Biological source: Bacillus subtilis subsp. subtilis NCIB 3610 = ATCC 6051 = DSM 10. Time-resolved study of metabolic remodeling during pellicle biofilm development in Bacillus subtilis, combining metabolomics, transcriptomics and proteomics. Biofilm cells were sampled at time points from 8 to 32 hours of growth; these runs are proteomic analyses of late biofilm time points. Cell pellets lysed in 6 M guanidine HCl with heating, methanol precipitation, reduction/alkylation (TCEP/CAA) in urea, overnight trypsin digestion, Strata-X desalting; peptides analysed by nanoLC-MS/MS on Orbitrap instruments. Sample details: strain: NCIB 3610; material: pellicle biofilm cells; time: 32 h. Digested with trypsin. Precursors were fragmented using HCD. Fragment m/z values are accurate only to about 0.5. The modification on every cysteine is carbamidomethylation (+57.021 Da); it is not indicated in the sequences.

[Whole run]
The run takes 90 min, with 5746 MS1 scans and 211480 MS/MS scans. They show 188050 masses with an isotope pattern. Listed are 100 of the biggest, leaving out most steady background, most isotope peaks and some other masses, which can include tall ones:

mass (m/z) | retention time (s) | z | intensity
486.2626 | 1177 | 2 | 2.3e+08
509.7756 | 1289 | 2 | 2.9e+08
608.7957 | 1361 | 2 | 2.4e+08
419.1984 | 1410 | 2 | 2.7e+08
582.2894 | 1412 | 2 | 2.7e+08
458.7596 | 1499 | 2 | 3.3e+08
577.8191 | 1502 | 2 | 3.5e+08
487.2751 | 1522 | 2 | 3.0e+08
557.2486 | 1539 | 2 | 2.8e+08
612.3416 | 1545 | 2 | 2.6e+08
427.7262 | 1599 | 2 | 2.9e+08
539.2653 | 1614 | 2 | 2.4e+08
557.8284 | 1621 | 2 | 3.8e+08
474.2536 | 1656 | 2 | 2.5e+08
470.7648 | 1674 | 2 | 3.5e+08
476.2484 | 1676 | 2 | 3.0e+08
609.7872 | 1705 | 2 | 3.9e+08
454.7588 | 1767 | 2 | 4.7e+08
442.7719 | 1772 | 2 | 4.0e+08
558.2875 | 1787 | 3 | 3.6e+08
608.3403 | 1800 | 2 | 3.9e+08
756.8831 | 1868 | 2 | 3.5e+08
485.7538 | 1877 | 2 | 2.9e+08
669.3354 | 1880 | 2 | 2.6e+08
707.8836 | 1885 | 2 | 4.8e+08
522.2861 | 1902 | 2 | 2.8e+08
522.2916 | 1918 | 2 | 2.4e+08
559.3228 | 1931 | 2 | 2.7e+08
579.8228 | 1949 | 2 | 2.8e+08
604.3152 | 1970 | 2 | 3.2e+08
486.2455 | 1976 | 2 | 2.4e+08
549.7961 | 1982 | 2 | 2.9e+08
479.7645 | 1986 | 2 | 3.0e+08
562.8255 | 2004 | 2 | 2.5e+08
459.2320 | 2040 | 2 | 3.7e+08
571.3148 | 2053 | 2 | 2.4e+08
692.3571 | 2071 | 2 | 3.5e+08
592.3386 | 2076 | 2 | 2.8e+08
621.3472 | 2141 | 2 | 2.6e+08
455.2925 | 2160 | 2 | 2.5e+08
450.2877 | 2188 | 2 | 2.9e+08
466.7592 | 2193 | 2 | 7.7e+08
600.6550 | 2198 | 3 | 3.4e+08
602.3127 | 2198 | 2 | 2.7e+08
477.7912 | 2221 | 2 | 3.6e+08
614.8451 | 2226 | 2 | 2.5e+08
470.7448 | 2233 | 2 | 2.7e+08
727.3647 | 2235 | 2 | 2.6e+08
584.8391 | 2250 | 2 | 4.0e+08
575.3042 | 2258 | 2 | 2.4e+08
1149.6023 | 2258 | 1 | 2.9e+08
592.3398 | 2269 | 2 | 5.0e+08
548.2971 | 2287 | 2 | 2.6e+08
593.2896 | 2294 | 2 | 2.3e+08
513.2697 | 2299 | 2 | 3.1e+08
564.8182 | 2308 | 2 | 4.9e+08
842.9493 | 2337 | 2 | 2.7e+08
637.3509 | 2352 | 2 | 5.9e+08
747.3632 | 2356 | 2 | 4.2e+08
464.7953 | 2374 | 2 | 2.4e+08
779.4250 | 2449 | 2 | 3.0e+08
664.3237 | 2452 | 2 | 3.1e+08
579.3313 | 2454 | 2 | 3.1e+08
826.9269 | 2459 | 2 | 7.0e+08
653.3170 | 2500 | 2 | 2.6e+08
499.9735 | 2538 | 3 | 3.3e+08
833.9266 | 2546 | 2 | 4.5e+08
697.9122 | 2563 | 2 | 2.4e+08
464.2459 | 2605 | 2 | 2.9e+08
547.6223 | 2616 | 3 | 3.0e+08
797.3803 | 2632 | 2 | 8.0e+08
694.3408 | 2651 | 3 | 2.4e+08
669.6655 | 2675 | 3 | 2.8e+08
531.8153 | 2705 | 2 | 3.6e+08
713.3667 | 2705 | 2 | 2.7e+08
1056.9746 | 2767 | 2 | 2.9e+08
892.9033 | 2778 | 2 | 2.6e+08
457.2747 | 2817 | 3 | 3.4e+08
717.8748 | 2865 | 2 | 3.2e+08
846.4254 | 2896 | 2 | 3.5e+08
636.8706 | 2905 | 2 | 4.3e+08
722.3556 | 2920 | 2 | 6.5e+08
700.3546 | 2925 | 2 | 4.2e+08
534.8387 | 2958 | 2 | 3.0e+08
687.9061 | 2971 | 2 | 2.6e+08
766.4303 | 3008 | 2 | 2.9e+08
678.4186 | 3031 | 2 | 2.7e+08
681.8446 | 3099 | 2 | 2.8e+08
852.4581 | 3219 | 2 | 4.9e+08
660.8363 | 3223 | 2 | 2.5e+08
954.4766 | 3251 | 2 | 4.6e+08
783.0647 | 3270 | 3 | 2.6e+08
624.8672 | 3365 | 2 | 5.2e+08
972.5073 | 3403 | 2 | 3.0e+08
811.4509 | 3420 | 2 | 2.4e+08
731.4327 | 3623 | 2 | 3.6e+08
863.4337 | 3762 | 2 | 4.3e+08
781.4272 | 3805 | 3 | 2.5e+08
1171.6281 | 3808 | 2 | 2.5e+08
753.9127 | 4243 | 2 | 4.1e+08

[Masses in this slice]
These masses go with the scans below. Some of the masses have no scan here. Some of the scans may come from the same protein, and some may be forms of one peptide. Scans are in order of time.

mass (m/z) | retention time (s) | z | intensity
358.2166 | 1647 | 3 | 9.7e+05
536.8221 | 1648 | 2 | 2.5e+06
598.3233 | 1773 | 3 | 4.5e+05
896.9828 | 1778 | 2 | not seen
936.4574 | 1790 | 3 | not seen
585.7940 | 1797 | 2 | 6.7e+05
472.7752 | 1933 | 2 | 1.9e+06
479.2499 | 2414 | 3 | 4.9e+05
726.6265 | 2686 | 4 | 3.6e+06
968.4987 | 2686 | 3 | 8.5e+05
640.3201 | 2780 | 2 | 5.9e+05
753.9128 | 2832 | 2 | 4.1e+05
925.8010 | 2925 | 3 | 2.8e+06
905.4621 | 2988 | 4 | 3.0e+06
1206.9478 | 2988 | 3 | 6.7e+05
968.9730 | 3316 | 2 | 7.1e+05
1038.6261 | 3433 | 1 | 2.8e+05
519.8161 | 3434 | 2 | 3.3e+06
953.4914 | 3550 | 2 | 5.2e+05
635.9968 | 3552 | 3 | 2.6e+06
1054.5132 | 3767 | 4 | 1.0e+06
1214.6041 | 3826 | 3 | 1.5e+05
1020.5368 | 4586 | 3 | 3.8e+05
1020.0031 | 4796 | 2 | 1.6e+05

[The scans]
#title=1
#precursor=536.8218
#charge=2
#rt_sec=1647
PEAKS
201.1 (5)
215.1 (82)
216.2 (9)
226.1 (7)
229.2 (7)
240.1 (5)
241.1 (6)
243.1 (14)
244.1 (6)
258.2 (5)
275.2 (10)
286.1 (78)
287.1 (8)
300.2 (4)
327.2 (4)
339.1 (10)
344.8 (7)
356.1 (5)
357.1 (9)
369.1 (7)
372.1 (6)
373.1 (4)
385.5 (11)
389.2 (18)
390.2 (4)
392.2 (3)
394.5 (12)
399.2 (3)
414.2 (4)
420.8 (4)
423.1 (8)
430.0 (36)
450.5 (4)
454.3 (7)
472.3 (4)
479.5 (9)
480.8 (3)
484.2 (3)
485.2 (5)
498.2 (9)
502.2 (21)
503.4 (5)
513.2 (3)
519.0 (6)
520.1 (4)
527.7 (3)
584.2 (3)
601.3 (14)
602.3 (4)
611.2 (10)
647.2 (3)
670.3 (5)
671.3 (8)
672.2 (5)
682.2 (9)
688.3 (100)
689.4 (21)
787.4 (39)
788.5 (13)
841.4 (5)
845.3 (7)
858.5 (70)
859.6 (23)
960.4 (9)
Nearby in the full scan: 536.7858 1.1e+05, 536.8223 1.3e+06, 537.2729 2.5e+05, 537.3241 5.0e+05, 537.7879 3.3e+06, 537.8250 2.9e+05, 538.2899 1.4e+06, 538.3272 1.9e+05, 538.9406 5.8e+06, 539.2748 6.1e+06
Sequence: DVAVSVLNKK
Estimated confidence: very strong
Source protein: Uncharacterized protein YtfP (ytfP, Q795R8)
Identified fragments: 215.1 = b(2), 275.2 = y(2), 286.1 = b(3), 357.1 = a(4), 372.1 = y(3)-NH3, 389.2 = y(3), 390.2 = y(3) M+1, 394.5 = y(7)^2, 430.0 = y(8)^2, 454.3 = b(5)-H2O, 472.3 = b(5), 479.5 = y(9)^2, 484.2 = y(4)-H2O, 502.2 = y(4), 503.4 = y(4) M+1, 601.3 = y(5), 602.3 = y(5) M+1, 688.3 = y(6), 689.4 = y(6) M+1, 787.4 = y(7), 788.5 = y(7) M+1, 841.4 = y(8)-NH3, 858.5 = y(8), 859.6 = y(8) M+1

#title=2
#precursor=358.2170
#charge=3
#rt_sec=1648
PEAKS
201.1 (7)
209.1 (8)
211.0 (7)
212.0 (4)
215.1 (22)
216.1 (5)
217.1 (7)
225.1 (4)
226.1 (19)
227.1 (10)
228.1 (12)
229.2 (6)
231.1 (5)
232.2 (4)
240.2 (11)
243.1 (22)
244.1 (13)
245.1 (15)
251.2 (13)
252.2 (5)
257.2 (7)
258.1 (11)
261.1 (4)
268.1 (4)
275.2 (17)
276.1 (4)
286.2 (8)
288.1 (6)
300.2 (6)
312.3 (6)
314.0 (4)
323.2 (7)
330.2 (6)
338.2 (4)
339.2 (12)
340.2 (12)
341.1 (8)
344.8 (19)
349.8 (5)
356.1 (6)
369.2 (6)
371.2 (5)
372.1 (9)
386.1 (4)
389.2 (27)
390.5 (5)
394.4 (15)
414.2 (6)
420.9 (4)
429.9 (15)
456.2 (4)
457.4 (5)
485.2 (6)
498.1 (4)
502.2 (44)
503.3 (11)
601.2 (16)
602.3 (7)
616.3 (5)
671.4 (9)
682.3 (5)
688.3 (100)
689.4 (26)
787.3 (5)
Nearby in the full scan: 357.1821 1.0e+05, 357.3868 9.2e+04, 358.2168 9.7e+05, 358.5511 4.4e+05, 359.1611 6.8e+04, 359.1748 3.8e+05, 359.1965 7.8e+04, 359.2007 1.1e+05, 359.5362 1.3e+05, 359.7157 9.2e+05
Same neutral mass as scan 1, at another charge and at about the same time. The peaks in common include that scan's b(2), y(2), y(3), y(4), y(5), y(6), y(7)^2 and y(8)^2.
Sequence: DVAVSVLNKK
Estimated confidence: very strong
Source protein: Uncharacterized protein YtfP (ytfP, Q795R8)
Identified fragments: 215.1 = b(2), 258.1 = a(3) or y(2)-NH3, 268.1 = b(3)-H2O, 275.2 = y(2), 286.2 = b(6)^2 or b(3), 344.8 = y(6)^2, 372.1 = y(3)-NH3, 389.2 = y(3), 394.4 = y(7)^2, 429.9 = y(8)^2, 502.2 = y(4), 503.3 = y(4) M+1, 601.2 = y(5), 602.3 = y(5) M+1, 688.3 = y(6), 689.4 = y(6) M+1

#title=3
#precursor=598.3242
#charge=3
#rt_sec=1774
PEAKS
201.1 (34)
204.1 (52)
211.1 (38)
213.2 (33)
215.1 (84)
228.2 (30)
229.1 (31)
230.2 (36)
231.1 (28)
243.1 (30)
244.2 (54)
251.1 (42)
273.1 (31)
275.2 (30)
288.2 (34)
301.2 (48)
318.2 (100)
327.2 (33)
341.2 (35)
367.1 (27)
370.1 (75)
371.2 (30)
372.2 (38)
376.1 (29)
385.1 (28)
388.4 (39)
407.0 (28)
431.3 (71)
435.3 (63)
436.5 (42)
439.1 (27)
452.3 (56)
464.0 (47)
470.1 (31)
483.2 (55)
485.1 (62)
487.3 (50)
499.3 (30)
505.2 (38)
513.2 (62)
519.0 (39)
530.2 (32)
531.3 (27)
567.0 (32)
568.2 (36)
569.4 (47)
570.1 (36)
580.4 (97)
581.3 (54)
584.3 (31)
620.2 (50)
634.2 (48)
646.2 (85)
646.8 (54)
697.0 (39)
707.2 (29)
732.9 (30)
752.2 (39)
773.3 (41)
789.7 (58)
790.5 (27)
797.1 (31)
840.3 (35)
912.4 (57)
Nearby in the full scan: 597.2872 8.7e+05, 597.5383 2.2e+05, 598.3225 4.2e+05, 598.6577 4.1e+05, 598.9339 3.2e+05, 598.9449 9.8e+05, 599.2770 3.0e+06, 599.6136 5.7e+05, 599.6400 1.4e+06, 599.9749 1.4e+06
Sequence: ITGETPGHQVATAVINGK
Estimated confidence: very strong
Source protein: Stage II sporulation protein D (spoIID, P07372)
Identified fragments: 204.1 = y(2), 215.1 = b(2), 244.2 = a(3), 318.2 = y(3), 431.3 = y(4), 530.2 = y(5), 569.4 = y(11)^2, 646.8 = y(13)^2, 697.0 = y(14)^2, 773.3 = y(8), 840.3 = y(17)^2

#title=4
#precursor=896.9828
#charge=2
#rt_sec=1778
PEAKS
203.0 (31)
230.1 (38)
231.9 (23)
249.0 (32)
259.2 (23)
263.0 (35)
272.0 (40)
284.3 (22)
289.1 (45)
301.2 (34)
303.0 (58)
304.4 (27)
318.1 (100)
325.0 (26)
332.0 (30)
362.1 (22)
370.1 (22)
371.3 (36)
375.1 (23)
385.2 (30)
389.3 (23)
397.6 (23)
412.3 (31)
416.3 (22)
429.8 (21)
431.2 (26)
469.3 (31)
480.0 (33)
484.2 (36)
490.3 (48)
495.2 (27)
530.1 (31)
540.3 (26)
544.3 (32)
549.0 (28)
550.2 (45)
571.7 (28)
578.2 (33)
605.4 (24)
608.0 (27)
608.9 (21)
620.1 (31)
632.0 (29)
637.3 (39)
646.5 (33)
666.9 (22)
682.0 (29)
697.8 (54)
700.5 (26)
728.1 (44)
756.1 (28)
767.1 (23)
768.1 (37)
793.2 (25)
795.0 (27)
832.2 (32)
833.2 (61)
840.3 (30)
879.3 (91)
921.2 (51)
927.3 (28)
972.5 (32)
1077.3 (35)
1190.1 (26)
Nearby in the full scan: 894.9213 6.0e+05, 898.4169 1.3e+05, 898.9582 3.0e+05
Same neutral mass as scan 3, at another charge and at about the same time. Recurring here: scan 3's y(3), y(4), y(5), y(13)^2 and y(17)^2.
Sequence: ITGETPGHQVATAVINGK
Estimated confidence: very strong
Source protein: Stage II sporulation protein D (spoIID, P07372)
Identified fragments: 272.0 = b(3), 318.1 = y(3), 431.2 = y(4), 484.2 = b(5)-H2O, 530.1 = y(5), 646.5 = y(13)^2, 682.0 = b(14)^2, 793.2 = b(8), 840.3 = y(17)^2, 921.2 = b(9)

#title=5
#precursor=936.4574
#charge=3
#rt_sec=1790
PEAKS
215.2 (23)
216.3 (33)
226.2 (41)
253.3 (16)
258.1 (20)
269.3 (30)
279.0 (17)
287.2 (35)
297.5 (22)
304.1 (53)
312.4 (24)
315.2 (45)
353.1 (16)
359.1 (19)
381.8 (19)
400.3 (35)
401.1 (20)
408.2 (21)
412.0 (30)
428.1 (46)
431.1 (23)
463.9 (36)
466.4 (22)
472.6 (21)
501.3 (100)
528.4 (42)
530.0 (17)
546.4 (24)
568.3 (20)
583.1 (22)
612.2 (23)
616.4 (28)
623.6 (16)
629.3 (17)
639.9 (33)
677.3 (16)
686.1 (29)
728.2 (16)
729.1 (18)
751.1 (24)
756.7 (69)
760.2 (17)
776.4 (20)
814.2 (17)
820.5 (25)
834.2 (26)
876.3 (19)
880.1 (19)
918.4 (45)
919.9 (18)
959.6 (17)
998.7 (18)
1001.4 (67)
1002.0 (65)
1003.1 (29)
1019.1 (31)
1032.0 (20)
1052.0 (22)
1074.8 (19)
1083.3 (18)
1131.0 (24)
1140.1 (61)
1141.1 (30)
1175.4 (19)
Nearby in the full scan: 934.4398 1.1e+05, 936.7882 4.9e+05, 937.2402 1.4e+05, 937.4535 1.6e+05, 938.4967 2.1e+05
Sequence: LTGGVTPQGDLEGNTHNDPKTELEER
Estimated confidence: strong
Source protein: Small, acid-soluble spore protein L (sspL, Q7WY66)
Identified fragments: 215.2 = b(2), 304.1 = y(2), 428.1 = b(5), 501.3 = y(8)^2 or a(6), 528.4 = y(13)^3, 546.4 = y(4), 728.2 = y(19)^3, 776.4 = y(6), 820.5 = y(14)^2, 998.7 = y(17)^2, 1001.4 = y(8), 1140.1 = y(20)^2

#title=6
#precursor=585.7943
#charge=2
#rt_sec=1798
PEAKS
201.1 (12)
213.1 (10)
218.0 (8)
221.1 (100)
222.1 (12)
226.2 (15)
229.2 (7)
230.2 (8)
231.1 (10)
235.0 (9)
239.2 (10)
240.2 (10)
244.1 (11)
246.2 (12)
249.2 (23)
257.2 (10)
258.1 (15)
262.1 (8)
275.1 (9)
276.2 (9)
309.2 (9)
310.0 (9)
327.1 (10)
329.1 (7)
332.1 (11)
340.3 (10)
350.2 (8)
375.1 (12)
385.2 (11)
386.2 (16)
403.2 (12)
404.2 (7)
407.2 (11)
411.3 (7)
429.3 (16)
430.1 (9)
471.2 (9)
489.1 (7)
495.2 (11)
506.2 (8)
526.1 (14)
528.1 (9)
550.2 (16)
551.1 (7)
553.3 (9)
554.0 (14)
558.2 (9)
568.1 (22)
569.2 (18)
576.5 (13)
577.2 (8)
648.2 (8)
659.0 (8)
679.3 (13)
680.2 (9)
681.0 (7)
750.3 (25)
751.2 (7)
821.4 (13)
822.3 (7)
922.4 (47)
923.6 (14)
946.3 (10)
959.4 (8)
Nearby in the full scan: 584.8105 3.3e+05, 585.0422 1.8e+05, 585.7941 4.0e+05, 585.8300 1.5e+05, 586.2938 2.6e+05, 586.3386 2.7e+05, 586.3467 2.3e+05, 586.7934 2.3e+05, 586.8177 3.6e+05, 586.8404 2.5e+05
Sequence: TFTAAEFQQK
Estimated confidence: very strong
Source protein: Stage II sporulation protein D (spoIID, P07372)
Identified fragments: 221.1 = a(2), 231.1 = b(2)-H2O, 249.2 = b(2), 258.1 = y(2)-NH3, 275.1 = y(2), 332.1 = b(3)-H2O, 340.3 = y(5)^2, 350.2 = b(3), 403.2 = y(3) or b(4)-H2O, 411.3 = y(7)^2, 550.2 = y(4), 551.1 = y(4) M+1, 679.3 = y(5), 750.3 = y(6), 751.2 = y(6) M+1, 821.4 = y(7), 822.3 = y(7) M+1, 922.4 = y(8)

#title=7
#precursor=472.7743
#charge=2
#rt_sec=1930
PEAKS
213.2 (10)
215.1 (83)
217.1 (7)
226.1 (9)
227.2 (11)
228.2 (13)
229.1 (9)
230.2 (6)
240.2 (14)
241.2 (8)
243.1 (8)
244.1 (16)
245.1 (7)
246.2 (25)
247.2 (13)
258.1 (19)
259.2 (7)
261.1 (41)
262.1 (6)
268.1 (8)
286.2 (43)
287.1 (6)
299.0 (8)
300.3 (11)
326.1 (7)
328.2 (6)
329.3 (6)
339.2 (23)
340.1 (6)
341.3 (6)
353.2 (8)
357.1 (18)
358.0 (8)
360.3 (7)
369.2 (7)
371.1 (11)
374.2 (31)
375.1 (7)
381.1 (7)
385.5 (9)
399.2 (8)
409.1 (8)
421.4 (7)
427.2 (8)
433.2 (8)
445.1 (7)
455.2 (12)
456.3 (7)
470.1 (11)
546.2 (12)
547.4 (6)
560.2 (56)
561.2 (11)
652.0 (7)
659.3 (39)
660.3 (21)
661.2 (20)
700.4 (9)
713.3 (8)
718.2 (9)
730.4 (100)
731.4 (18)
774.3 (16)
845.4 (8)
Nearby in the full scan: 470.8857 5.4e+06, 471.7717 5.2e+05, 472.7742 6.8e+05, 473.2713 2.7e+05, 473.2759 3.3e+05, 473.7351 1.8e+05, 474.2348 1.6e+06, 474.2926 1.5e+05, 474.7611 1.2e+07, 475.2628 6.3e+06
Compared with scan 1, the neutral mass is about 128.10 Da lighter. The peaks in common include scan 1's b(2) and b(3). Moved by the same mass: that scan's y(3) to 261.1 (y(2) here), y(4) to 374.2 (y(3) here), y(6) to 560.2 (y(5) here), y(7) to 659.3 (y(6) here), y(8) to 730.4 (y(7) here).
Sequence: DVAVSVLNK
Estimated confidence: moderate
Source protein: Uncharacterized protein YtfP (ytfP, Q795R8), if the peptide is right
Identified fragments: 215.1 = b(2), 243.1 = y(2)-H2O, 244.1 = y(2)-NH3, 258.1 = a(3), 261.1 = y(2), 268.1 = b(3)-H2O, 286.2 = b(3), 374.2 = y(3), 375.1 = y(3) M+1, 560.2 = y(5), 561.2 = y(5) M+1, 659.3 = y(6), 660.3 = y(6) M+1, 730.4 = y(7), 731.4 = y(7) M+1

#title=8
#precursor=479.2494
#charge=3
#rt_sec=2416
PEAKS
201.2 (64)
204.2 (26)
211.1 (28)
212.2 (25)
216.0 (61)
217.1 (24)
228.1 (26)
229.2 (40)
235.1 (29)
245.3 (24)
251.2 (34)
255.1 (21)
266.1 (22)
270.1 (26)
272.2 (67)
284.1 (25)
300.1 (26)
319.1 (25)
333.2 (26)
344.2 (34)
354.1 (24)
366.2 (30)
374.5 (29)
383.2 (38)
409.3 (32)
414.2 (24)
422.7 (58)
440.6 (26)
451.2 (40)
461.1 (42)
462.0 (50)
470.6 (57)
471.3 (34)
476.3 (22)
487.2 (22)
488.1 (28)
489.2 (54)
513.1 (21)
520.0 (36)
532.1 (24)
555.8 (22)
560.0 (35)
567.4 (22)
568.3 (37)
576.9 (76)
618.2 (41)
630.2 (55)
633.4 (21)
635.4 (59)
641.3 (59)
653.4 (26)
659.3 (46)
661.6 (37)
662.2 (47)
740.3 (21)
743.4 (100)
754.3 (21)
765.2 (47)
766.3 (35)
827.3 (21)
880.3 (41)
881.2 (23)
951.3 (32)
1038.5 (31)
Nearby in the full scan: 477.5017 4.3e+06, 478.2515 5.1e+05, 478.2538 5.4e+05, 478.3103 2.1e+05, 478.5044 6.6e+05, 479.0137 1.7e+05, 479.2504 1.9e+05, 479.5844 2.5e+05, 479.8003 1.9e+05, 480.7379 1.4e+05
Sequence: LGLNSADFEWKR
Estimated confidence: very strong
Source protein: Stage II sporulation protein D (spoIID, P07372)
Identified fragments: 245.3 = y(3)^2, 266.1 = b(3)-H2O, 284.1 = b(3), 422.7 = y(10)^3, 440.6 = y(6)^2, 476.3 = y(7)^2, 489.2 = y(3), 520.0 = y(8)^2, 567.4 = b(10)^2, 576.9 = y(9)^2, 618.2 = y(4), 633.4 = y(10)^2, 662.2 = y(11)^2, 765.2 = y(5), 880.3 = y(6), 881.2 = y(6) M+1, 951.3 = y(7), 1038.5 = y(8)

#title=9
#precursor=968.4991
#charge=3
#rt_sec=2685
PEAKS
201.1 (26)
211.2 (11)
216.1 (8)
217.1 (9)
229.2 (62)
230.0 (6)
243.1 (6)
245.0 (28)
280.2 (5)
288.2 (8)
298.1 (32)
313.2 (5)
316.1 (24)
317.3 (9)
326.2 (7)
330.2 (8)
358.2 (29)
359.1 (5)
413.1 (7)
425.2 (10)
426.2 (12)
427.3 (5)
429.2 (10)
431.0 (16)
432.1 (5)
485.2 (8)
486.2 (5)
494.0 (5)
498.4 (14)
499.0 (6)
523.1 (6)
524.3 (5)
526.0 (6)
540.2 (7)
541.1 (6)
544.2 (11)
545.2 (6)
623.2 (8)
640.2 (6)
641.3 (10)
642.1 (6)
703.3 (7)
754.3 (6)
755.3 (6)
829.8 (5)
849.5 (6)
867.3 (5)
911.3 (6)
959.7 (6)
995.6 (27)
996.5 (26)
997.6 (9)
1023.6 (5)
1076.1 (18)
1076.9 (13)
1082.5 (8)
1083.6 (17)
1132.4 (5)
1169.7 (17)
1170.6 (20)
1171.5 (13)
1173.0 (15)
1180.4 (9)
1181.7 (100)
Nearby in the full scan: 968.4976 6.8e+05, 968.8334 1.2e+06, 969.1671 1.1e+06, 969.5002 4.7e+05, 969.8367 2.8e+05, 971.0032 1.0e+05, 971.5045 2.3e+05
Sequence: LDEADPISQNYFLEVSSPGAERPLKK
Estimated confidence: strong
Source protein: Ribosome maturation factor RimP (rimP, P32726)
Identified fragments: 201.1 = a(2), 211.2 = b(2)-H2O, 229.2 = b(2), 330.2 = a(3), 358.2 = b(3), 359.1 = b(3) M+1, 429.2 = b(4), 498.4 = y(9)^2 or y(14)-H2O^3, 544.2 = b(5), 623.2 = b(6)-H2O, 641.3 = b(6), 754.3 = b(7), 995.6 = y(9), 1083.6 = b(10), 1169.7 = y(11), 1180.4 = y(21)^2

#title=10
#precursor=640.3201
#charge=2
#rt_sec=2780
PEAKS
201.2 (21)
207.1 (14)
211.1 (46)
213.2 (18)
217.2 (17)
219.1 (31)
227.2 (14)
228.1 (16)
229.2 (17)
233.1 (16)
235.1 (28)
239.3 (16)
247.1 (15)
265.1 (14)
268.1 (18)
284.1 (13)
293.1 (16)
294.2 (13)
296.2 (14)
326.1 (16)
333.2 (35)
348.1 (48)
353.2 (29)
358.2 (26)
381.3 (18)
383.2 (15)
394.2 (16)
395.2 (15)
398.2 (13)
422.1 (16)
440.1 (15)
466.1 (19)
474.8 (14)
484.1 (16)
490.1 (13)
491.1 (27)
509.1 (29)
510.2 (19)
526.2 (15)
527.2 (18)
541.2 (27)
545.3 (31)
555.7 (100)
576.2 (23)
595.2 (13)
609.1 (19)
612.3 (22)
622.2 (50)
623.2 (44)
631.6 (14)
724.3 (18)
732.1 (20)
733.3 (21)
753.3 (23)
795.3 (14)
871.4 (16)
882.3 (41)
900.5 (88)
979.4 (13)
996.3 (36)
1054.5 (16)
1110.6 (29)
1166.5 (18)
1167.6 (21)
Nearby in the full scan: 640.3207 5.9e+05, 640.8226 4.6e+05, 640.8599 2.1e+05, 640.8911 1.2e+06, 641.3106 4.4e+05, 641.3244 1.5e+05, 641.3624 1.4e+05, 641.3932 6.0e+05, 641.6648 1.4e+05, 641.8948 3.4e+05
Relative to scan 8, the neutral mass is about 156.10 Da lighter. Shared peaks include scan 8's b(3). Shifted by that mass: that scan's y(3) to 333.2 (y(2) here), y(5) to 609.1 (y(4) here), y(6) to 724.3 (y(5) here), y(7) to 795.3 (y(6) here), y(8) to 882.3 (y(7) here).
Sequence: LGLNSADFEWK
Estimated confidence: very strong
Source protein: Stage II sporulation protein D (spoIID, P07372)
Identified fragments: 284.1 = b(3), 333.2 = y(2), 381.3 = b(4)-NH3, 398.2 = b(4), 555.7 = y(9)^2, 609.1 = y(4), 631.6 = prec-H2O^2, 724.3 = y(5), 795.3 = y(6), 882.3 = y(7), 979.4 = y(8)-NH3, 996.3 = y(8), 1166.5 = y(10)

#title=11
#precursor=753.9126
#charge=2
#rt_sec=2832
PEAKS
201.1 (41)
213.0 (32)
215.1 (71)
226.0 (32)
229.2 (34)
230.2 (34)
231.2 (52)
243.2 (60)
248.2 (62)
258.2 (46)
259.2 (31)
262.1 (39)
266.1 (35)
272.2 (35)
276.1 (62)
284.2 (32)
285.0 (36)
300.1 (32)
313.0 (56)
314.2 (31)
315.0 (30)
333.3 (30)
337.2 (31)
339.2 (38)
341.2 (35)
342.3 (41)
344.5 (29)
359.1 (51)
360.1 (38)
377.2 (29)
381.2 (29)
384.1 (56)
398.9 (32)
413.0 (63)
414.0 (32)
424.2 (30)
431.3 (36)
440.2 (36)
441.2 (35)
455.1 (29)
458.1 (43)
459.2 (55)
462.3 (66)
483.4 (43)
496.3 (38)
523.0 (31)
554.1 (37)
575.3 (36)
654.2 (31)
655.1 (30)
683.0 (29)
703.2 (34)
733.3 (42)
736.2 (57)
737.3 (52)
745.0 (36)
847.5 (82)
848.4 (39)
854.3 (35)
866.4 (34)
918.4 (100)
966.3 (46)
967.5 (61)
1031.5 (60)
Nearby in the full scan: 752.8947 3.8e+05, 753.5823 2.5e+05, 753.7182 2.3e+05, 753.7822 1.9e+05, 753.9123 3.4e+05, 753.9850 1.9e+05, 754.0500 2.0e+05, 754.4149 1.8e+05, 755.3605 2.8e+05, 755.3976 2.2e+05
Sequence: QFTVLANGTLSLDK
Estimated confidence: very strong
Source protein: Uncharacterized protein YtfP (ytfP, Q795R8)
Identified fragments: 248.2 = a(2), 262.1 = y(2), 276.1 = b(2), 359.1 = b(3)-H2O, 377.2 = b(3), 424.2 = y(8)^2, 462.3 = y(4), 575.3 = y(5), 733.3 = y(7), 745.0 = prec-H2O^2, 847.5 = y(8), 848.4 = y(8) M+1, 918.4 = y(9), 1031.5 = y(10)

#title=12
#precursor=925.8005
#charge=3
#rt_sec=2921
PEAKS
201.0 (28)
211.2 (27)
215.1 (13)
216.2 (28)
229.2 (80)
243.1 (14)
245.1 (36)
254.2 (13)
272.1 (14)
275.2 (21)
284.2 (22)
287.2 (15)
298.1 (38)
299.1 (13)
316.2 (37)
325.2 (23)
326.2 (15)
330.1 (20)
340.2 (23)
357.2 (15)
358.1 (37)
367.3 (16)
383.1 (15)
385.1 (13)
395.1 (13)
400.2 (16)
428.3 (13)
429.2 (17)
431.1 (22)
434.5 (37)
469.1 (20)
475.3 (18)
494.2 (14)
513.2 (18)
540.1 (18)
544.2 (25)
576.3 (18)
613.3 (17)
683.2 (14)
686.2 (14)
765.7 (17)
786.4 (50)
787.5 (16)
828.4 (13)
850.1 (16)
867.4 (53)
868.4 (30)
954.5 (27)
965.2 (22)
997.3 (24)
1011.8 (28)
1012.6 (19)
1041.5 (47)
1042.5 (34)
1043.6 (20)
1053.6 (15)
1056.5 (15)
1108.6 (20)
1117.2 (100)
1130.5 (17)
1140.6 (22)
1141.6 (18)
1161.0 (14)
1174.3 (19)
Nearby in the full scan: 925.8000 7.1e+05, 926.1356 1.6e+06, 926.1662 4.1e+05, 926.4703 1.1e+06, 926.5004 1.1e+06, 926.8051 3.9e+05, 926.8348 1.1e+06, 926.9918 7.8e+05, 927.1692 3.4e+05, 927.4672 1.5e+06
Compared with scan 9, the neutral mass is about 128.10 Da lighter. Recurring here: that scan's b(2), b(3), b(4) and b(5). Moved by the same mass: that scan's y(9) to 867.4 (y(8) here), y(11) to 1041.5 (y(10) here).
Sequence: LDEADPISQNYFLEVSSPGAERPLK
Estimated confidence: very strong
Source protein: Ribosome maturation factor RimP (rimP, P32726)
Identified fragments: 201.0 = a(2), 229.2 = b(2), 243.1 = y(2)-NH3, 330.1 = a(3), 340.2 = y(3)-NH3 or b(3)-H2O, 357.2 = y(3) or y(6)^2, 358.1 = b(3), 429.2 = b(4), 434.5 = y(8)^2, 513.2 = y(4), 544.2 = b(5), 867.4 = y(8), 868.4 = y(8) M+1, 954.5 = y(9), 1011.8 = y(18)^2, 1041.5 = y(10), 1042.5 = y(10) M+1, 1140.6 = y(11), 1141.6 = y(11) M+1, 1174.3 = y(21)^2

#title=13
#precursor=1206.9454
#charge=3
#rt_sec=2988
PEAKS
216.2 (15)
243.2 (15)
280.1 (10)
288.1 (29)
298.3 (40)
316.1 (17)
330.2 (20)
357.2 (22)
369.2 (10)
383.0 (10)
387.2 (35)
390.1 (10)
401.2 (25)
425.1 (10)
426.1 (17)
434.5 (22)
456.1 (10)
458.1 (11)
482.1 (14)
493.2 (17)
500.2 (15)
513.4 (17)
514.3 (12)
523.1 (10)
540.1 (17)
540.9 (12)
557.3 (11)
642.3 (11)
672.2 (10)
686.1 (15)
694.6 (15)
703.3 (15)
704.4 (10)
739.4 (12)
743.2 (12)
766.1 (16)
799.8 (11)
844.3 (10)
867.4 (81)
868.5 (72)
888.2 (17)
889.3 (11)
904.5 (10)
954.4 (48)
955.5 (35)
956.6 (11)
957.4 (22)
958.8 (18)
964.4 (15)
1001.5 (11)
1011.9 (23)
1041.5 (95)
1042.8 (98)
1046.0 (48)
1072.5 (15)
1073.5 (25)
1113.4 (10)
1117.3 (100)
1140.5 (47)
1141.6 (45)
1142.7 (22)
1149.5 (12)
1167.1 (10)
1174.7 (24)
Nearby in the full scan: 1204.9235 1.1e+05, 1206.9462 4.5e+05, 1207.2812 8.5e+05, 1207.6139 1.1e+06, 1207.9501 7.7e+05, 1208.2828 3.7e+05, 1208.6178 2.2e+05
Against scan 12, the neutral mass is about 843.43 Da heavier. The peaks in common include scan 12's y(4), y(8), y(9), y(10) and y(11). Moved by the same mass: scan 12's b(2) to 1072.5 (b(10) here).
Sequence: VSEALSEKLDEADPISQNYFLEVSSPGAERPLK
Estimated confidence: very strong
Source protein: Ribosome maturation factor RimP (rimP, P32726)
Identified fragments: 288.1 = a(3), 316.1 = b(3), 357.2 = y(3), 387.2 = b(4), 482.1 = b(5)-H2O, 500.2 = b(5), 513.4 = y(4), 642.3 = y(5), 844.3 = b(8), 867.4 = y(8), 954.4 = y(9), 955.5 = y(9) M+1, 957.4 = b(9), 964.4 = b(18)^2, 1041.5 = y(10), 1046.0 = b(19)^2, 1072.5 = b(10), 1140.5 = y(11)

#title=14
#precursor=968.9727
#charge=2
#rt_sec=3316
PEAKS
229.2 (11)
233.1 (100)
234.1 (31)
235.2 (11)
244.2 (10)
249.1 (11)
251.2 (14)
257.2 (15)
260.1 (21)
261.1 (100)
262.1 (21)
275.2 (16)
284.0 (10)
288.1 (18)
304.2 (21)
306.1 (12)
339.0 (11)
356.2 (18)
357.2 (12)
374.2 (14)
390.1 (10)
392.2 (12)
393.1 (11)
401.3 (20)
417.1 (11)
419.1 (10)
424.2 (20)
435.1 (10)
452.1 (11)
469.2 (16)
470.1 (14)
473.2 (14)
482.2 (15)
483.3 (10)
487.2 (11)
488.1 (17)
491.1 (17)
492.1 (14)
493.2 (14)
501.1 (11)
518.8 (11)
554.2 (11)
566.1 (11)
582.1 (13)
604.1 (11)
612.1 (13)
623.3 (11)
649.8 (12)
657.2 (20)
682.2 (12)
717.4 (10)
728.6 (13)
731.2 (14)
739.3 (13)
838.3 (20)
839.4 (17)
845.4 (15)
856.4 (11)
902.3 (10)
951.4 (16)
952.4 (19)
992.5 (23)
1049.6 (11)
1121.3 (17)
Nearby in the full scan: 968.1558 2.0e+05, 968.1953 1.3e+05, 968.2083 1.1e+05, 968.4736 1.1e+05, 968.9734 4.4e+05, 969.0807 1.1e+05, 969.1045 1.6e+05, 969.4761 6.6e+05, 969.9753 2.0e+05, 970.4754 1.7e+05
Sequence: FLYSAFSEFNNEDIIK
Estimated confidence: very strong
Source protein: Uncharacterized protein YtfP (ytfP, Q795R8)
Identified fragments: 233.1 = a(2), 260.1 = y(2), 261.1 = b(2), 424.2 = b(3), 554.2 = a(5), 731.2 = y(6), 845.4 = y(7), 992.5 = y(8)

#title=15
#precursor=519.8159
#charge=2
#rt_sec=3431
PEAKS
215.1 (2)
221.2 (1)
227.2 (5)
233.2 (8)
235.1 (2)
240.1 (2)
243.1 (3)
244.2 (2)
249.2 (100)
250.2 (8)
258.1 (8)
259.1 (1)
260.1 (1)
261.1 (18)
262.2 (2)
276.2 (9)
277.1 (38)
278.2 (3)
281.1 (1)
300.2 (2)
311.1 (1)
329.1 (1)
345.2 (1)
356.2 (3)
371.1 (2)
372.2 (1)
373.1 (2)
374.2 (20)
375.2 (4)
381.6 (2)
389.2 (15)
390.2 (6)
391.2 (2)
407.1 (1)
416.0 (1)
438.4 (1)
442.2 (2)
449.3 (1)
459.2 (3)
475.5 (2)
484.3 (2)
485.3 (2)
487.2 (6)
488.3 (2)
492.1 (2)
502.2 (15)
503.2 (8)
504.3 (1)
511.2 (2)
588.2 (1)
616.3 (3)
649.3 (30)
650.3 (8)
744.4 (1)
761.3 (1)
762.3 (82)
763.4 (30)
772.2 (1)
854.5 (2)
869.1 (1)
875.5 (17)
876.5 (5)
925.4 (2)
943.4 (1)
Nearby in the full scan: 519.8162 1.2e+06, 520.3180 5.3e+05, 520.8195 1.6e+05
Sequence: YLLFLLEK
Estimated confidence: very strong
Source protein: Uncharacterized protein YtfP (ytfP, Q795R8)
Identified fragments: 249.2 = a(2), 258.1 = y(2)-H2O, 276.2 = y(2), 277.1 = b(2), 389.2 = y(3), 390.2 = b(3), 391.2 = b(3) M+1, 502.2 = y(4), 649.3 = y(5), 762.3 = y(6), 875.5 = y(7), 876.5 = y(7) M+1

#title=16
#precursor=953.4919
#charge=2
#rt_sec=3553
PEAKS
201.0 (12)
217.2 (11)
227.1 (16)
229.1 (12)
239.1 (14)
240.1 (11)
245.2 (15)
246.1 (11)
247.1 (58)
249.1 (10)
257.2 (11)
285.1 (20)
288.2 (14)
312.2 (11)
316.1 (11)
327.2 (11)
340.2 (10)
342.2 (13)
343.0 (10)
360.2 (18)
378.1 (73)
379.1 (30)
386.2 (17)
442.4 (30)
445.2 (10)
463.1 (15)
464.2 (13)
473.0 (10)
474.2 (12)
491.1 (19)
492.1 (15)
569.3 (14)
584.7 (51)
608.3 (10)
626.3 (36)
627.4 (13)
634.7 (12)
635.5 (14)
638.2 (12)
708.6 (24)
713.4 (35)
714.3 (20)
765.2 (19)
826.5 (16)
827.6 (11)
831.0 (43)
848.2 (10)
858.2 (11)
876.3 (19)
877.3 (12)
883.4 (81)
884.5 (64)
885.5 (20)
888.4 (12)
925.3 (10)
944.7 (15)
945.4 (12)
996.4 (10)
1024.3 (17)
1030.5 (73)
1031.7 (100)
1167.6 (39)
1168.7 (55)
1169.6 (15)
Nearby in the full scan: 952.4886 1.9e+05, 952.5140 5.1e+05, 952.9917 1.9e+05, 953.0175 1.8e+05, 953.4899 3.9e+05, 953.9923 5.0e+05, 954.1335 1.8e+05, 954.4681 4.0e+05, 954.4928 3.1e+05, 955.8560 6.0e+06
Sequence: MDMLFTHFGLSGPAILR
Estimated confidence: very strong
Source protein: Uncharacterized protein YtfP (ytfP, Q795R8)
Identified fragments: 229.1 = b(2)-H2O, 247.1 = b(2), 288.2 = y(2), 378.1 = b(3), 442.4 = y(9)^2, 463.1 = a(4), 491.1 = b(4), 569.3 = y(5), 584.7 = y(11)^2, 608.3 = y(6)-H2O, 626.3 = y(6), 627.4 = y(6) M+1, 638.2 = b(5), 713.4 = y(7), 714.3 = y(7) M+1, 826.5 = y(8), 827.6 = y(8) M+1, 876.3 = b(7), 877.3 = b(7) M+1, 883.4 = y(9), 944.7 = prec-H2O^2, 1030.5 = y(10), 1167.6 = y(11)

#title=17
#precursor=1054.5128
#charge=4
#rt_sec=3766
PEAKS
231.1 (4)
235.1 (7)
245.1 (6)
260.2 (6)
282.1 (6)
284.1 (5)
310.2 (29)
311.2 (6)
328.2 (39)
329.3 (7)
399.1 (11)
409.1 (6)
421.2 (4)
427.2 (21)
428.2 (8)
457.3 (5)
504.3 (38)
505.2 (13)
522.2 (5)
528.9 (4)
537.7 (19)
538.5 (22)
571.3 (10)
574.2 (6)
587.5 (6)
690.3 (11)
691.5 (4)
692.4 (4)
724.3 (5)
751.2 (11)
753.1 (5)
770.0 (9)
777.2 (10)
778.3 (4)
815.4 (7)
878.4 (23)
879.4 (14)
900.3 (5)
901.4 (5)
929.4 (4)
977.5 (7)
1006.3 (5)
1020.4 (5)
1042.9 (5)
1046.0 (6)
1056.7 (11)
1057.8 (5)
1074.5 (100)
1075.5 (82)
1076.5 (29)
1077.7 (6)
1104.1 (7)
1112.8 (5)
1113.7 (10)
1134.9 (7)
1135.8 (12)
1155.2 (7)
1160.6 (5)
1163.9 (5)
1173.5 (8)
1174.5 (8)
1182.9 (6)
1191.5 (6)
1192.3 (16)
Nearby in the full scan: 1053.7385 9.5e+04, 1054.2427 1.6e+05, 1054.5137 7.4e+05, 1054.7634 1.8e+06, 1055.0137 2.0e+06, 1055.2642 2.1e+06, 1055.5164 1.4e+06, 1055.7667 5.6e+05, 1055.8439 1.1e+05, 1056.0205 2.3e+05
Sequence: SVPHTGSTGDGYEWAEAAGHTITELFPTEVPVTSGEPFIK
Estimated confidence: strong
Source protein: Uncharacterized protein YtfP (ytfP, Q795R8)
Identified fragments: 260.2 = y(2), 284.1 = b(3), 421.2 = b(4), 504.3 = y(4), 505.2 = y(4) M+1, 522.2 = b(5), 537.7 = y(10)^2, 690.3 = y(6), 691.5 = y(6) M+1, 777.2 = y(7), 778.3 = y(7) M+1, 878.4 = y(8), 879.4 = y(8) M+1, 977.5 = y(9), 1056.7 = b(21)^2, 1074.5 = y(10), 1075.5 = y(10) M+1, 1173.5 = y(11)

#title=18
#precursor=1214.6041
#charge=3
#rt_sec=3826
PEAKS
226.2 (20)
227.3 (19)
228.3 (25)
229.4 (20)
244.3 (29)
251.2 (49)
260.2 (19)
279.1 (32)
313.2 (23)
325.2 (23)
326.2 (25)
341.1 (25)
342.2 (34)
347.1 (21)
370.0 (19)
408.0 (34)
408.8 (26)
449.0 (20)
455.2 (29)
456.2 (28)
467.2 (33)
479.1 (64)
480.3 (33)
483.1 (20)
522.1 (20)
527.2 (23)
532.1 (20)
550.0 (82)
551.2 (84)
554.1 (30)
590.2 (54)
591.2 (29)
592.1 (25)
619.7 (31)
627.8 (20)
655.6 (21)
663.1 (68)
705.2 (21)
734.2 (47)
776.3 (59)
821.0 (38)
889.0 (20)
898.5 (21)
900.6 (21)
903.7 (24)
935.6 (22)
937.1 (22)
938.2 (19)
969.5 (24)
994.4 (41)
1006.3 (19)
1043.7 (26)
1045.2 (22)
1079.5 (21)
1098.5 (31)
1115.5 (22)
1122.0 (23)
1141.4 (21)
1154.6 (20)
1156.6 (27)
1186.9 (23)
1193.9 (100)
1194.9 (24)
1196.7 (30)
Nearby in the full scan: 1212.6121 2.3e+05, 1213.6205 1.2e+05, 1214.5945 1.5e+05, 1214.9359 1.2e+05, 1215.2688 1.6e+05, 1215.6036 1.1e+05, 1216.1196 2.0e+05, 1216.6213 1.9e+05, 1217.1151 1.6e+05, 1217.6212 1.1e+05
Sequence: no reliable match

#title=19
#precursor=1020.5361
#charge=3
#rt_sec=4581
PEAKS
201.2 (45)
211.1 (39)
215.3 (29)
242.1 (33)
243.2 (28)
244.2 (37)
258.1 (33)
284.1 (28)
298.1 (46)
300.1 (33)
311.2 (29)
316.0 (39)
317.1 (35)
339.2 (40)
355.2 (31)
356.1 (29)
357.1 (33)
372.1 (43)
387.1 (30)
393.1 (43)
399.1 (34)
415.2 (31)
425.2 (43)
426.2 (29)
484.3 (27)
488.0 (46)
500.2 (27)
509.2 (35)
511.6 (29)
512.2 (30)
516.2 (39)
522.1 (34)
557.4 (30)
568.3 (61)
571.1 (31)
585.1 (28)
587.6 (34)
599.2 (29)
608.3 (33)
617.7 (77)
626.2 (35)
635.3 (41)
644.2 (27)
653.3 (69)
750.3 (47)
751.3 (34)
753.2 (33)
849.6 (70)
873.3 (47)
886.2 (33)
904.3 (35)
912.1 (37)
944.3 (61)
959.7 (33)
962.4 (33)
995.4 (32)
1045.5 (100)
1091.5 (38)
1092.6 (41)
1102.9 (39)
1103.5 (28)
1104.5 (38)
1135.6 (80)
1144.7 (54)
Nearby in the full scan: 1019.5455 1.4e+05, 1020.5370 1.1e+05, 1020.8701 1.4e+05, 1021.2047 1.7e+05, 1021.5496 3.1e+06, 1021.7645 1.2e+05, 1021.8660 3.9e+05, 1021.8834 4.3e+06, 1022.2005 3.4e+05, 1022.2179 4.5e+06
Sequence: VTDTVQEMAQPIVDSLQLELVDIEFVK
Estimated confidence: very strong
Source protein: Ribosome maturation factor RimP (rimP, P32726)
Identified fragments: 298.1 = b(3)-H2O, 316.0 = b(3), 393.1 = y(3), 516.2 = b(5), 522.1 = y(4), 626.2 = b(6)-H2O, 635.3 = y(5), 644.2 = b(6), 750.3 = y(6), 904.3 = b(8), 962.4 = y(8), 1091.5 = y(9), 1103.5 = b(10)

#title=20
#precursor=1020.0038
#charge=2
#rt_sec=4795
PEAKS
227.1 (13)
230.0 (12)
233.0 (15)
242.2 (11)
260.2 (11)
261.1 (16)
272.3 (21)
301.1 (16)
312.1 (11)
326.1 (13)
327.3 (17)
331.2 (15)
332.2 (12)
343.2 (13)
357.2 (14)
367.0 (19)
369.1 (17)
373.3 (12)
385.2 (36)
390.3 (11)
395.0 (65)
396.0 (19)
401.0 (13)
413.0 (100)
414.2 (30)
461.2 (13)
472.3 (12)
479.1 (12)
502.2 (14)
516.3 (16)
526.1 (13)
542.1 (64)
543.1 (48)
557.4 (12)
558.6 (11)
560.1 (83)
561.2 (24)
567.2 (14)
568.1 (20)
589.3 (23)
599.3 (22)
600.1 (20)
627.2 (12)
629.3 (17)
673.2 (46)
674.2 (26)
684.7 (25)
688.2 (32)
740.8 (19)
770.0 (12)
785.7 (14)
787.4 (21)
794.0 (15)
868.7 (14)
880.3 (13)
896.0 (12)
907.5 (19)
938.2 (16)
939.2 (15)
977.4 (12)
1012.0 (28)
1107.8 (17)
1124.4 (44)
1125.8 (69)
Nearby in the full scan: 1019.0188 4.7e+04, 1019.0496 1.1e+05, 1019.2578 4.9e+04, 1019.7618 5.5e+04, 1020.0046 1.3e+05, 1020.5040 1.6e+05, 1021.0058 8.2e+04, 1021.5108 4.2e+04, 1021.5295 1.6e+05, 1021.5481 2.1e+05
Sequence: unassigned

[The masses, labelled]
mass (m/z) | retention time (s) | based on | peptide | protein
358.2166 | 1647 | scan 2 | DVAVSVLNKK | ytfP
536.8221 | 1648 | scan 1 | DVAVSVLNKK | ytfP
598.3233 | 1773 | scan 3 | ITGETPGHQVATAVINGK | spoIID
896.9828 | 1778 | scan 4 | ITGETPGHQVATAVINGK | spoIID
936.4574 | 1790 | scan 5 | LTGGVTPQGDLEGNTHNDPKTELEER | sspL
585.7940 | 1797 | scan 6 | TFTAAEFQQK | spoIID
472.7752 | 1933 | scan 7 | DVAVSVLNK (uncertain) | ytfP, if the peptide is right
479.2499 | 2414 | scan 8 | LGLNSADFEWKR | spoIID
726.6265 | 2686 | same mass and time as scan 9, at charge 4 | LDEADPISQNYFLEVSSPGAERPLKK | rimP
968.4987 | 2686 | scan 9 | LDEADPISQNYFLEVSSPGAERPLKK | rimP
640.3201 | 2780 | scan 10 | LGLNSADFEWK | spoIID
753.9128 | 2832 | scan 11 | QFTVLANGTLSLDK | ytfP
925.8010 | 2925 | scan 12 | LDEADPISQNYFLEVSSPGAERPLK | rimP
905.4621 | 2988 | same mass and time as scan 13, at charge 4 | VSEALSEKLDEADPISQNYFLEVSSPGAERPLK | rimP
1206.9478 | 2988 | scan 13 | VSEALSEKLDEADPISQNYFLEVSSPGAERPLK | rimP
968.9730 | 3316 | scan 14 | FLYSAFSEFNNEDIIK | ytfP
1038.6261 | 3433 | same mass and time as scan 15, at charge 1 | YLLFLLEK | ytfP
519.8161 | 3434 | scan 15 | YLLFLLEK | ytfP
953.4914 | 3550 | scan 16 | MDMLFTHFGLSGPAILR | ytfP
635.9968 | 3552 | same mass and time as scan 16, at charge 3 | MDMLFTHFGLSGPAILR | ytfP
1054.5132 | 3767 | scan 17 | SVPHTGSTGDGYEWAEAAGHTITELFPTEVPVTSGEPFIK | ytfP
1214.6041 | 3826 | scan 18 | unassigned | -
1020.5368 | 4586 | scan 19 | VTDTVQEMAQPIVDSLQLELVDIEFVK | rimP
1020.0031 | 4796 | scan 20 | unassigned | -

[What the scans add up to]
- Scans 1, 2, 11, 14, 15, 16 and 17: 6 peptides of Uncharacterized protein YtfP (ytfP, Q795R8). These scans cover residues 71-86, 168-207, 218-227, 236-252, 310-317 and 343-356 of its 420 residues. Scan 7 may belong here too.
- Scans 3, 4, 6, 8 and 10: 4 peptides of Stage II sporulation protein D (spoIID, P07372). These scans cover residues 221-230, 244-261 and 272-283 of its 343 residues.
- Scans 9, 12, 13 and 19: 4 peptides of Ribosome maturation factor RimP (rimP, P32726). These scans cover residues 5-31 and 56-89 of its 156 residues.